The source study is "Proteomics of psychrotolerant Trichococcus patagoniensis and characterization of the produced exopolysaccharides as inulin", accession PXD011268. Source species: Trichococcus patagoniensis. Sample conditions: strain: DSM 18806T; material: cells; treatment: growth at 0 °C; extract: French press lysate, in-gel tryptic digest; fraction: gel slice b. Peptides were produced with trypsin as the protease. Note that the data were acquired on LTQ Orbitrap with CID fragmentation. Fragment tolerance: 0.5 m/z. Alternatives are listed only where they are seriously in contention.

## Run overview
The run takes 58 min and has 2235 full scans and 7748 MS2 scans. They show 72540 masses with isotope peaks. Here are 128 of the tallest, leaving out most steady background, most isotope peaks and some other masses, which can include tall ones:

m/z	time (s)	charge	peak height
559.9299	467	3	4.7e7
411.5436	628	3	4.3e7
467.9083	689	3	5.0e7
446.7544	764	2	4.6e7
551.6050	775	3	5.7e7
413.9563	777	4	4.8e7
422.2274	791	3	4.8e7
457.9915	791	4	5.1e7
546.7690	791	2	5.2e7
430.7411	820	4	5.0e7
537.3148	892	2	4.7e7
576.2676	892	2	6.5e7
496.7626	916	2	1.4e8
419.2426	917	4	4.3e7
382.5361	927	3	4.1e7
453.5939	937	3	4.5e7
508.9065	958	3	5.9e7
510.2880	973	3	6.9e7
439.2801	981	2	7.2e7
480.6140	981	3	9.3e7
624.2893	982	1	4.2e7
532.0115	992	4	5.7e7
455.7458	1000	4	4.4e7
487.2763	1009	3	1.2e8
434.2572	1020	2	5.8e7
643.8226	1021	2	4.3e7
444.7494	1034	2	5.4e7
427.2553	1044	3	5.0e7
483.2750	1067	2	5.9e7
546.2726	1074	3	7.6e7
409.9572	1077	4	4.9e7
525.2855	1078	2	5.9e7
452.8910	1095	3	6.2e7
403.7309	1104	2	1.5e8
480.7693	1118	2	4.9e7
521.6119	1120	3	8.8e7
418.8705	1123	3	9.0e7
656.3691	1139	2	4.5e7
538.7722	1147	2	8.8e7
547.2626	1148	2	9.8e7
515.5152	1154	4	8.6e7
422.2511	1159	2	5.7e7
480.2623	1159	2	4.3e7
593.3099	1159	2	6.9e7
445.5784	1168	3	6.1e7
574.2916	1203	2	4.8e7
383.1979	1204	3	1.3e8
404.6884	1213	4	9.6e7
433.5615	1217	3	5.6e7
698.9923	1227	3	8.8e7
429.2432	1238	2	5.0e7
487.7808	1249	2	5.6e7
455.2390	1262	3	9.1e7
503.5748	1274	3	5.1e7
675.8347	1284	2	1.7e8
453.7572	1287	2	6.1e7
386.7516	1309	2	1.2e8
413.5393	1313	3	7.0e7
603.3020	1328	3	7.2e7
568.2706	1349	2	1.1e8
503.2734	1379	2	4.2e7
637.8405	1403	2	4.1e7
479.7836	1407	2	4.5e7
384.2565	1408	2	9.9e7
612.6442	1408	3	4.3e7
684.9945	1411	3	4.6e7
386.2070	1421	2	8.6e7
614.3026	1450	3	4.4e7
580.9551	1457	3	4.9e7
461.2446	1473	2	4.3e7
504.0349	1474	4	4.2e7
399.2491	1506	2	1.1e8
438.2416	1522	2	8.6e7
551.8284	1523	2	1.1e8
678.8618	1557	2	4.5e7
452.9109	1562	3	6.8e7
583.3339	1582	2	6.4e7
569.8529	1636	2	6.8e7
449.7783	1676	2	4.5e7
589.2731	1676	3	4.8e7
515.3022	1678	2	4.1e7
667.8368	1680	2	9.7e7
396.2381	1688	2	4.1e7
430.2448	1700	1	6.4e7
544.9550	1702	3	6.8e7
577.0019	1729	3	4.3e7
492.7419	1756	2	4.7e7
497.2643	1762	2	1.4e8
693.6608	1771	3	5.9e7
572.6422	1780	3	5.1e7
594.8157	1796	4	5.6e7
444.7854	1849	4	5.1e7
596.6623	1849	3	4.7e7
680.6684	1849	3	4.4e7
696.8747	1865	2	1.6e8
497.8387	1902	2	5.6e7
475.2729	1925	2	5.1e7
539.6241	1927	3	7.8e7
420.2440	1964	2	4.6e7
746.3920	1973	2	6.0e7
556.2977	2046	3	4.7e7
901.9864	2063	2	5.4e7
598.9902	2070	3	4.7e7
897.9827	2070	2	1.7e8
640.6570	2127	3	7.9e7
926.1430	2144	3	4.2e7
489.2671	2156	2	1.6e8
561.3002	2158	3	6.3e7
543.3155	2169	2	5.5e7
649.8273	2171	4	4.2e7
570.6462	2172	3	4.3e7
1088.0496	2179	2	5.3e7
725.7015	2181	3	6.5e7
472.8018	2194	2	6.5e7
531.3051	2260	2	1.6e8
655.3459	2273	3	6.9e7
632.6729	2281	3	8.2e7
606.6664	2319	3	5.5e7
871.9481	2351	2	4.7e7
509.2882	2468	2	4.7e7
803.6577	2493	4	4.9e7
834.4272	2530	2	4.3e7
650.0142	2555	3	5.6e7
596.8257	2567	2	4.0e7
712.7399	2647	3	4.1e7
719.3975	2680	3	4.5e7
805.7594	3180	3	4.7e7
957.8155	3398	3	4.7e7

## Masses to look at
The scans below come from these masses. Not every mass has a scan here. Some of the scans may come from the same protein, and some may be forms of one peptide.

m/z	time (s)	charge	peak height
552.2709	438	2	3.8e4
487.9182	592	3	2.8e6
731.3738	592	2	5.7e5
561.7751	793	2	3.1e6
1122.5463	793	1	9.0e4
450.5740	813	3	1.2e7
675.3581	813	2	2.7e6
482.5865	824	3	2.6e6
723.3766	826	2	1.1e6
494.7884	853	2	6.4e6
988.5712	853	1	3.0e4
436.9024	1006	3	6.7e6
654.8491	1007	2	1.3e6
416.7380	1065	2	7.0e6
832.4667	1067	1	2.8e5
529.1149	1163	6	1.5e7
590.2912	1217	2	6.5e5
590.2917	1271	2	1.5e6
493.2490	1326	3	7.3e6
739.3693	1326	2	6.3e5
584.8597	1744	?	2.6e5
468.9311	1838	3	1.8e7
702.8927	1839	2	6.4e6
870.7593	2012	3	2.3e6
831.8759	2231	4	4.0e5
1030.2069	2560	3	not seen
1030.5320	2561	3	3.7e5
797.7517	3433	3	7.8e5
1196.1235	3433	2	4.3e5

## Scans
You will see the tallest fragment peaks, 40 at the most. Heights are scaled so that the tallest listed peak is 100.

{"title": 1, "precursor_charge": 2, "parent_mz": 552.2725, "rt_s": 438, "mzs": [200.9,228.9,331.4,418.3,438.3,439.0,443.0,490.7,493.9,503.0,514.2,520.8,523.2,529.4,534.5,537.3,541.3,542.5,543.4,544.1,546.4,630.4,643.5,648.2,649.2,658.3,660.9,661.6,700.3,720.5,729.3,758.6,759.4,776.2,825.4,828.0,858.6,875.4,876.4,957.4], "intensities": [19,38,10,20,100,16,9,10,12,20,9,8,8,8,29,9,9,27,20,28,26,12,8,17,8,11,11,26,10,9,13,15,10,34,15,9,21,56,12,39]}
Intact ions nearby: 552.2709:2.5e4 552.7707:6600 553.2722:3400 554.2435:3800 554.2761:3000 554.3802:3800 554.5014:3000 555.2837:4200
Peptide matches:
* VEVDDRNEK (prob. 99%)
Peaks accounted for: a2 = 200.9; b2 = 228.9; y5(2+) = 331.4; y7(2+) = 438.3; b4 = 443.0; y8(2+) = 503.0; y4 = 546.4; y5 = 661.6; y6-17 = 759.4; y6 = 776.2; y7 = 875.4; y7 iso1 = 876.4; b8 = 957.4

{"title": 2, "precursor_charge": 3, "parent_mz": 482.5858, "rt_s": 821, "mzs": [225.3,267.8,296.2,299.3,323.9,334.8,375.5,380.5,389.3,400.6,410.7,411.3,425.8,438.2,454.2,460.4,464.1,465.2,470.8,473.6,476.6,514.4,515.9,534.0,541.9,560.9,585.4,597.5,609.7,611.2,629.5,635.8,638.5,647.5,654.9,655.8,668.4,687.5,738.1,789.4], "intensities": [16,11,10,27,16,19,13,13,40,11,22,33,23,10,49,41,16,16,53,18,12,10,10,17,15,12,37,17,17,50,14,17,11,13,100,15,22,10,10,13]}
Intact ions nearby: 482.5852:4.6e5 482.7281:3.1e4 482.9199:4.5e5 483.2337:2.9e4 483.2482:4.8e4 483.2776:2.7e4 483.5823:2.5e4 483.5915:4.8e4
Peptide matches:
* HSTAHLMAHALTR (prob. 99%)
Peaks accounted for: b2 = 225.3; b5(2+) = 267.8; y6(2+) = 334.8; y3 = 389.3; y7(2+) = 400.6; y4 = 460.4; y10(2+) = 560.9; y5 = 597.5; y11(2+) = 611.2; b6 = 647.5; y12(2+) = 654.9; y6 = 668.4

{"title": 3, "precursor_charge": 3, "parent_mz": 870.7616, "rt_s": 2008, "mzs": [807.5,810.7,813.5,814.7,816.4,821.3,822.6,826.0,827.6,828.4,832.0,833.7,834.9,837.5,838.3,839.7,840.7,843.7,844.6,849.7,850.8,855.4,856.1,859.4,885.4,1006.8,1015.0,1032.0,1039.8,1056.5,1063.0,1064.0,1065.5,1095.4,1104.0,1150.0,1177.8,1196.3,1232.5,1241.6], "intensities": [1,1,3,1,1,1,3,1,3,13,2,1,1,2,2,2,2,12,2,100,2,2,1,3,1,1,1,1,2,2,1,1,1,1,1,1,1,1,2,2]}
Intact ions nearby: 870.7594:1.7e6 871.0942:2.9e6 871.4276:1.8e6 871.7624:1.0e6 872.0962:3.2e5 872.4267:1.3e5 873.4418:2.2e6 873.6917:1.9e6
Peptide matches: unknown

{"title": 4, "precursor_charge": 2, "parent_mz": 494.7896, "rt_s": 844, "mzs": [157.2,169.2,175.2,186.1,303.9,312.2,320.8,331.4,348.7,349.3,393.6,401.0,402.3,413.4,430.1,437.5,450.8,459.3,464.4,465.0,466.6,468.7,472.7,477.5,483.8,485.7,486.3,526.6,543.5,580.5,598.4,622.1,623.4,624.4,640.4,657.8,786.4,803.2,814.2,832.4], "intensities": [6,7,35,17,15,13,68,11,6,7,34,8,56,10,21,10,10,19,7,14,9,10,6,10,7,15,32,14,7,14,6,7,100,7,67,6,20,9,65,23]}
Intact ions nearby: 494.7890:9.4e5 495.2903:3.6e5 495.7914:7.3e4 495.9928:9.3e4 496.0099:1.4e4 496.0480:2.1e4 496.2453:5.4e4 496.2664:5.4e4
Peptide matches:
* ANYPIVRR (prob. 99%)
Peaks accounted for: y1-18 = 157.2; b2-17 = 169.2; y1 = 175.2; b2 = 186.1; y5(2+) = 320.8; y2 = 331.4; b3 = 349.3; y6(2+) = 402.3; y3 = 430.1; y7(2+) = 459.3; prec-18(2+) = 485.7; y4 = 543.5; y5 = 640.4; y6-17 or a7 = 786.4; b7 = 814.2

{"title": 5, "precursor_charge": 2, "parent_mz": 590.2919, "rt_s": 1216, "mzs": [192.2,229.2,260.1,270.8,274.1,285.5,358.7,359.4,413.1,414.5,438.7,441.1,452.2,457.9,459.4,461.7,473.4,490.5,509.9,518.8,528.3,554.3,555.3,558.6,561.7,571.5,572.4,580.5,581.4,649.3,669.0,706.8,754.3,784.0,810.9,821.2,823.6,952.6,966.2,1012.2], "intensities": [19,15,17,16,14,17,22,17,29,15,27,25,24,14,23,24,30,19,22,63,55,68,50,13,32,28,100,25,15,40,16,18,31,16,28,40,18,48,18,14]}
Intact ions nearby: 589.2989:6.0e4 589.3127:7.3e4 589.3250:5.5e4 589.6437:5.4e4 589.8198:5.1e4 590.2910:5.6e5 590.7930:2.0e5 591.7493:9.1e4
Peptide matches:
* VEAEM[+15.9949]MNIVK (prob. 40%)
* AEYDEAGRLR (prob. 10%)
* VEAEMM[+15.9949]NIVK (prob. 10%)
Peaks accounted for (best match): b2 or y2-17 = 229.2; y3 = 359.4; y4 = 473.4; b7 = 821.2

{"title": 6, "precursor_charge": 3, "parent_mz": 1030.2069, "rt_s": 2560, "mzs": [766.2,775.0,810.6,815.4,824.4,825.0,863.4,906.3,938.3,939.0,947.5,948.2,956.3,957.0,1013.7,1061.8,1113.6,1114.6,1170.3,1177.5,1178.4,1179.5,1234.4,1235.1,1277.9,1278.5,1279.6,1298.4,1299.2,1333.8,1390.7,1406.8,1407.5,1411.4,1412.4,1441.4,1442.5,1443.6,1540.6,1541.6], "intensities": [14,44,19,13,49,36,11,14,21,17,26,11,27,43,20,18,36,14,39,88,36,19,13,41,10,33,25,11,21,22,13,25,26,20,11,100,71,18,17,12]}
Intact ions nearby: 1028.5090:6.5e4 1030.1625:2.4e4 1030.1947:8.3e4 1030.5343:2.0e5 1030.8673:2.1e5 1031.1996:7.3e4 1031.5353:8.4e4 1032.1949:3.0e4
Peptide matches:
* YITDKEISLGYQHVYTPIMANVELYK (prob. 99%)
Peaks accounted for: b13(2+) = 775.0; b14-18(2+) = 815.4; b14(2+) = 824.4; b7 = 863.4; b15(2+) = 906.3; y24(3+) = 938.3; b16-18(2+) = 947.5; b16(2+) = 957.0; y17(2+) = 1013.7; y19(2+) = 1113.6; y20(2+) = 1170.3; y10 = 1177.5; y10 iso1 = 1178.4; y21(2+) = 1234.4; y11 = 1278.5; y11 iso1 = 1279.6; y22(2+) = 1298.4; b23(2+) = 1333.8; y24(2+) = 1406.8; b12 = 1411.4; b12 iso1 = 1412.4; y12 = 1441.4; y12 iso1 = 1442.5; y13 = 1540.6; y13 iso1 = 1541.6

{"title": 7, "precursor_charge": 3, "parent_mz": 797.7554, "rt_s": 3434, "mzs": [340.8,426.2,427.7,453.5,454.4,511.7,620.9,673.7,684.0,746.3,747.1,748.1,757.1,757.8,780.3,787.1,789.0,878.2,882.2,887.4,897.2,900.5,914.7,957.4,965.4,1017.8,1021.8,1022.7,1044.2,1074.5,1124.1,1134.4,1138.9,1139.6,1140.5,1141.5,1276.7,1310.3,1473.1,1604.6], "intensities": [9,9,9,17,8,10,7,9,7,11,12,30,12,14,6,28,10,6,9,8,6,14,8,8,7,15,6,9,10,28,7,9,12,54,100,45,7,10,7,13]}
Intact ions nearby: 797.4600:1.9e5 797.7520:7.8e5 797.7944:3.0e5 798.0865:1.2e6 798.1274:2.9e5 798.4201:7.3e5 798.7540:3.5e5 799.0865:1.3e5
Peptide matches:
* ELDLFM[+15.9949]ISPEVGSGLPFWLPK (prob. 90%)
Peaks accounted for: b14(2+) = 746.3; b6-18 = 747.1; y14-18(2+) or b6-17 = 748.1; y14(2+) = 757.8; y6 = 787.1; b7 = 878.2; y7-18 = 882.2; y16(2+) = 887.4; y7 = 900.5; y8 = 957.4; b8 = 965.4; b18(2+) or y18(2+) = 1017.8; y9 or b9-18 = 1044.2; b19(2+) = 1074.5; b15 = 1604.6

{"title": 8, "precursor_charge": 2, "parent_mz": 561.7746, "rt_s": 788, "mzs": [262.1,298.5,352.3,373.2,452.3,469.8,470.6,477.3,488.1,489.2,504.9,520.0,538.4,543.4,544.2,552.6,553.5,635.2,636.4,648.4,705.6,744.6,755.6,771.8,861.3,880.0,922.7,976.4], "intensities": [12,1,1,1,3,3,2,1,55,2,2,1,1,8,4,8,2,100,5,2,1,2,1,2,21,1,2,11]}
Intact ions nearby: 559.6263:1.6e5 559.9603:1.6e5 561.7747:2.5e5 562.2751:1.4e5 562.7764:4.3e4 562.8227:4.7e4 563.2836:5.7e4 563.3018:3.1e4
Peptide matches:
* LSYRDPEDK (prob. 99%)
Peaks accounted for: y2 = 262.1; y4 = 488.1; y4 iso1 = 489.2; prec-18(2+) = 552.6; b5 = 635.2; b7 = 861.3; b8 = 976.4

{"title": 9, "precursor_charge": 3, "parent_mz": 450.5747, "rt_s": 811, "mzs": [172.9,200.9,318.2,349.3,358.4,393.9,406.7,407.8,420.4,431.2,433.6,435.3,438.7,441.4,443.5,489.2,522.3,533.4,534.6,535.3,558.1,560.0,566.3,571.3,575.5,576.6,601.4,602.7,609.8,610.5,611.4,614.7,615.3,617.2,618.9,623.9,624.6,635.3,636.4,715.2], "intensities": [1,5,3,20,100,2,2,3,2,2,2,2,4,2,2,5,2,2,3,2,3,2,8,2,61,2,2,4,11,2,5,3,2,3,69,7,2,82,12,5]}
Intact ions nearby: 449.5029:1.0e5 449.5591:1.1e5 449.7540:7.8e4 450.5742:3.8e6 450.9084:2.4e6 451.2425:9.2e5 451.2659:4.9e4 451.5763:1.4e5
Peptide matches:
* LSYRDPEDKVK (prob. 99%)
Peaks accounted for: b5(2+) = 318.2; y6-18(2+) = 349.3; y6(2+) = 358.4; b7(2+) = 431.2; y4 = 489.2; y9(2+) = 575.5; y10-18(2+) = 609.8; y10(2+) = 618.9; b5 = 635.3; b5 iso1 = 636.4

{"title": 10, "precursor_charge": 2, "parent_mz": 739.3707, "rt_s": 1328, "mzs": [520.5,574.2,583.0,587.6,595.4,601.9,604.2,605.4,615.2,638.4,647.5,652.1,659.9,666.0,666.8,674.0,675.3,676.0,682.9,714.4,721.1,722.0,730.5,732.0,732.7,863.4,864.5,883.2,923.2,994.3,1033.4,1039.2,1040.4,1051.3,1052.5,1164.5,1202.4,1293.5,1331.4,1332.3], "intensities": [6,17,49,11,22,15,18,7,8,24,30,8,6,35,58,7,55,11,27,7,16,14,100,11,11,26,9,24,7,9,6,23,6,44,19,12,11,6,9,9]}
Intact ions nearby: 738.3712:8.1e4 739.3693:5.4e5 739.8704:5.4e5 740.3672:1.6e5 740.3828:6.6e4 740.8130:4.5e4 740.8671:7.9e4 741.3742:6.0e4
Peptide matches:
* IAELGMMHRYEK (prob. 99%)
Peaks accounted for: b9(2+) = 520.5; y9(2+) = 583.0; y4 = 595.4; b10(2+) = 601.9; b6 = 615.2; y10-18(2+) = 638.4; y10(2+) = 647.5; y11-18(2+) = 674.0; y11(2+) = 682.9; y5-18 = 714.4; prec-18(2+) = 730.5; y6 = 863.4; y6 iso1 = 864.5; b8 = 883.2; y7 = 994.3; y8-18 = 1033.4; b9 = 1039.2; b9 iso1 = 1040.4; y8 = 1051.3; y8 iso1 = 1052.5; y9 = 1164.5; b10 = 1202.4; y10 = 1293.5; b11 = 1331.4; b11 iso1 = 1332.3

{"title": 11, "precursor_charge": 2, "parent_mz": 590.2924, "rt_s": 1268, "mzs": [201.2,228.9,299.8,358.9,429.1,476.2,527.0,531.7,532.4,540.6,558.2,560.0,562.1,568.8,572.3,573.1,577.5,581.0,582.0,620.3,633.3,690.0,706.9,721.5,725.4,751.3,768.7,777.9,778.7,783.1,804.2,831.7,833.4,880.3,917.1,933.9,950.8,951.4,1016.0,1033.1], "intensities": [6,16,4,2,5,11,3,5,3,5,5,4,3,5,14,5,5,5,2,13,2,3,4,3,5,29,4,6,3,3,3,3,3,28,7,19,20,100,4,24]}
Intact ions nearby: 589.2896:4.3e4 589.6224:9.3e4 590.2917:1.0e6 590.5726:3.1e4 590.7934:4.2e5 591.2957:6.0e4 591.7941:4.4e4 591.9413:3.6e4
Peptide matches:
* VEAEMM[+15.9949]NIVK (prob. 95%)
Peaks accounted for: a2 = 201.2; b2 = 228.9; b4 = 429.1; y8(2+) = 476.2; y9(2+) = 540.6; b5 = 560.0; y5 = 620.3; b6 = 706.9; y6 = 751.3; b7-17 = 804.2; y7 = 880.3; b8-17 = 917.1; y8 = 951.4; b9 = 1033.1

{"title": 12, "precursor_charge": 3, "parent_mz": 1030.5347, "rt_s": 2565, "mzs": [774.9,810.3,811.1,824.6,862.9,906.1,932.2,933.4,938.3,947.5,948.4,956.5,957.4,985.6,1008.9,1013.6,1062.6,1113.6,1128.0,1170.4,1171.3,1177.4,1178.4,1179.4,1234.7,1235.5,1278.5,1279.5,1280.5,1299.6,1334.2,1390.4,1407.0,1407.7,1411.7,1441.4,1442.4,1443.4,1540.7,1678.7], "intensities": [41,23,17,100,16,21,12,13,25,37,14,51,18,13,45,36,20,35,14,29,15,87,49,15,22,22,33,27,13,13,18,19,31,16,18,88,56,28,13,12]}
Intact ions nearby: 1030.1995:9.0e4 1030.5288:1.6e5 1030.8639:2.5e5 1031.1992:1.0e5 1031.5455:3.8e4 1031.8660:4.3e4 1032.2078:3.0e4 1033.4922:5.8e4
Peptide matches:
* YITDKEISLGYQHVYTPIMANVELYK with an M+1 precursor (prob. 85%)
Peaks accounted for: b13(2+) = 774.9; b14(2+) = 824.6; b15(2+) = 906.1; b8-18 or y24-18(3+) = 932.2; b8-17 = 933.4; y24(3+) = 938.3; b16-18(2+) = 947.5; b16(2+) = 956.5; y17(2+) = 1013.6; y19(2+) = 1113.6; y20(2+) = 1170.4; y10 = 1177.4; y10 iso1 = 1178.4; y21(2+) = 1234.7; y11 = 1278.5; y11 iso1 = 1279.5; b24(2+) = 1390.4; y24(2+) = 1407.0; b12 = 1411.7; y12 = 1441.4; y12 iso1 = 1442.4; y13 = 1540.7

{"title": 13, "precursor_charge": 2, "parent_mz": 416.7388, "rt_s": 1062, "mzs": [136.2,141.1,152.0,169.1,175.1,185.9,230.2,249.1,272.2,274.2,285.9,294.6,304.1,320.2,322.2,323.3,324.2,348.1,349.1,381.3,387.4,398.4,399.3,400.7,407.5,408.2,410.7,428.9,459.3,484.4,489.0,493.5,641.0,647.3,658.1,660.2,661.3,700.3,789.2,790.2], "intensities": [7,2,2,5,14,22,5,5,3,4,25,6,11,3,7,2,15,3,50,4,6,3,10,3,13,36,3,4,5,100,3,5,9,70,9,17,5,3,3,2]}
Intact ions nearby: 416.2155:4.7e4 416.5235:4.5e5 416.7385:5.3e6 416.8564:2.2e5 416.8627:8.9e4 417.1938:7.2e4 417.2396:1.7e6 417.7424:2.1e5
Against scan 4, the neutral mass is about 156.10 Da lighter. Shared peaks include scan 4's b2, b3 and y1. Shifted by that mass, divided by the ion's charge: that scan's b7 to 658.1 (b6 here), y3 to 274.2 (y2 here), y4 to 387.4 (y3 here), y5 to 484.4 (y4 here), y6(2+) to 324.2 (y5(2+) here).
Peptide matches:
* ANYPIVR (prob. 99%)
Peaks accounted for: imm(Y) = 136.2; b2-17 = 169.1; y1 = 175.1; b2 = 185.9; y2 = 274.2; y5(2+) = 324.2; b3 = 349.1; y6(2+) = 381.3; y3 = 387.4; prec-18(2+) = 407.5; y4 = 484.4; y5 = 647.3; b6 = 658.1

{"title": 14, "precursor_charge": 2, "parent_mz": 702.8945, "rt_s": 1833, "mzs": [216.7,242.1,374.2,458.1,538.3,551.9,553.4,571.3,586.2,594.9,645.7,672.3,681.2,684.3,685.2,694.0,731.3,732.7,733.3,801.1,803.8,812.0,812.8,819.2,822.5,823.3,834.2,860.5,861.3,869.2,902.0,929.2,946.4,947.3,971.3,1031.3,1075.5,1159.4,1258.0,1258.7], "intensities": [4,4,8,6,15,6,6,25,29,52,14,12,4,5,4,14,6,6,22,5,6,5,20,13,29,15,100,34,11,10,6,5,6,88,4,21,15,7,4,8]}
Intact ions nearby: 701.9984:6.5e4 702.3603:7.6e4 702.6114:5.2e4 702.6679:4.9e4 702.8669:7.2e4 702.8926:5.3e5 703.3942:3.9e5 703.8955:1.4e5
Peptide matches:
* SEIKITFPDGAVK (prob. 99%)
Peaks accounted for: y4 = 374.2; b4 = 458.1; y10(2+) = 538.3; b5-18 = 553.4; b5 = 571.3; y6 = 586.2; y11(2+) = 594.9; b6 = 672.3; prec-18(2+) = 694.0; y7 = 733.3; b7 = 819.2; y8 = 834.2; y9 = 947.3; b9 = 1031.3; y10 = 1075.5; b11 = 1159.4; b12 = 1258.7

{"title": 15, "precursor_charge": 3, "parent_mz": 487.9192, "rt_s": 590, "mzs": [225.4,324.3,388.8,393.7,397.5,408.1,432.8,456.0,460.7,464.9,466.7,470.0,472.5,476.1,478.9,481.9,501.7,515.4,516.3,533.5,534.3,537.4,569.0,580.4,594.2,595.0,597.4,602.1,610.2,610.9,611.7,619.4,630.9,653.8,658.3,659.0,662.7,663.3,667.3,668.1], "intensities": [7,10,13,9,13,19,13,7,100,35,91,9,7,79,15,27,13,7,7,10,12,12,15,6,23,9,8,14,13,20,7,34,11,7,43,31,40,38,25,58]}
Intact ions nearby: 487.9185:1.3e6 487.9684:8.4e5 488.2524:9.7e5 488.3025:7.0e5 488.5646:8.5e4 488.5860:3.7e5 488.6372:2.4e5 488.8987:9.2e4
Relative to scan 2, the neutral mass is about 16.00 Da heavier. Shared peaks include scan 2's y5. Moved by the same mass, divided by the ion's charge: scan 2's y7(2+) to 408.1, y10(2+) to 569.0, y11(2+) to 619.4, y12(2+) to 662.7.
Peptide matches:
* HSTAHLM[+15.9949]AHALTR (prob. 99%)
Peaks accounted for: b6(2+) = 324.3; b7-18(2+) = 388.8; y7(2+) = 408.1; y8-18(2+) = 456.0; y8(2+) = 464.9; b9(2+) = 501.7; b5-18 = 516.3; y9(2+) = 533.5; b5 = 534.3; b10(2+) = 537.4; y10(2+) = 569.0; y5-17 = 580.4; b11(2+) = 594.2; y5 = 597.4; y11(2+) = 619.4; y12(2+) = 662.7

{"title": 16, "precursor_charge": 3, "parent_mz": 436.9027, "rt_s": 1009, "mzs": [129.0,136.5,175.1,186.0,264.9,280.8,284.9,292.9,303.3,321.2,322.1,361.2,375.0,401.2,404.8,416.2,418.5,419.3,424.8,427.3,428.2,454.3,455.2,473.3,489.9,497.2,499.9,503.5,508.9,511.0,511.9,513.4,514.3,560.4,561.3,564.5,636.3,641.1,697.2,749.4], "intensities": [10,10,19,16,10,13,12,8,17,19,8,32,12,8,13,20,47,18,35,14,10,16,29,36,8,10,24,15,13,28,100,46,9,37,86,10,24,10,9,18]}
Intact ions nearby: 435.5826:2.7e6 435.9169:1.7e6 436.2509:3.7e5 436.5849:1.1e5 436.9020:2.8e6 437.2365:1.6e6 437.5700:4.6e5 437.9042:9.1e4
Peptide matches:
* YEKSGALSGLQR (prob. 99%)
Peaks accounted for: y1 = 175.1; y5(2+) = 280.8; y2 = 303.3; y8(2+) = 401.2; y3 = 416.2; b8(2+) = 418.5; y4 = 473.3; y10-18(2+) = 499.9; y10(2+) = 508.9; y5 = 560.4; y11-18(2+) = 564.5; b6 = 636.3; b7 = 749.4

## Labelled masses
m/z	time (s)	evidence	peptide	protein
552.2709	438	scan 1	VEVDDRNEK	thrS
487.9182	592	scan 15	HSTAHLM[+15.9949]AHALTR	thrS
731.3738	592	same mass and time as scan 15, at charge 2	HSTAHLM[+15.9949]AHALTR	thrS
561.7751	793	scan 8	LSYRDPEDK	thrS
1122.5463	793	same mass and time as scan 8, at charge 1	LSYRDPEDK	thrS
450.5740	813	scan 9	LSYRDPEDKVK	thrS
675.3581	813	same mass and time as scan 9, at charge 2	LSYRDPEDKVK	thrS
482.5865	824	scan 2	HSTAHLMAHALTR	thrS
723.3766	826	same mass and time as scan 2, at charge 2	HSTAHLMAHALTR	thrS
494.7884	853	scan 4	ANYPIVRR	thrS
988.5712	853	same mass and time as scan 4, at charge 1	ANYPIVRR	thrS
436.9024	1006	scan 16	YEKSGALSGLQR	thrS
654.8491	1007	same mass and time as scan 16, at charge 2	YEKSGALSGLQR	thrS
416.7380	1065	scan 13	ANYPIVR	thrS
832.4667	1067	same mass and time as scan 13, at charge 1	ANYPIVR	thrS
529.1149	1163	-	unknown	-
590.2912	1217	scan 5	VEAEM[+15.9949]MNIVK (only a guess)	thrS, if the peptide is right
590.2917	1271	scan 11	VEAEMM[+15.9949]NIVK	thrS
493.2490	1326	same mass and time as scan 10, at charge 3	IAELGMMHRYEK	thrS
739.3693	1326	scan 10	IAELGMMHRYEK	thrS
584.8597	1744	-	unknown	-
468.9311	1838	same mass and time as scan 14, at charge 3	SEIKITFPDGAVK	thrS
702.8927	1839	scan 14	SEIKITFPDGAVK	thrS
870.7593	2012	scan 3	unknown	-
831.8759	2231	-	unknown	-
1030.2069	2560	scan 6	YITDKEISLGYQHVYTPIMANVELYK	thrS
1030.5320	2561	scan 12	YITDKEISLGYQHVYTPIMANVELYK with an M+1 precursor	thrS
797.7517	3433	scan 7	ELDLFM[+15.9949]ISPEVGSGLPFWLPK	thrS
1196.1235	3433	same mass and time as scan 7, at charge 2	ELDLFM[+15.9949]ISPEVGSGLPFWLPK	thrS

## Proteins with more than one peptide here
- Scans 1, 2, 4, 6, 7, 8, 9, 10, 11, 12, 13, 14, 15 and 16: 12 peptides of Threonine--tRNA ligase (thrS, A0A2T5IQX5). These scans cover residues 2-14, 75-87, 122-139, 249-269, 280-305, 357-377, 422-432 and 577-585 of its 644 residues. Scan 5 may belong here too.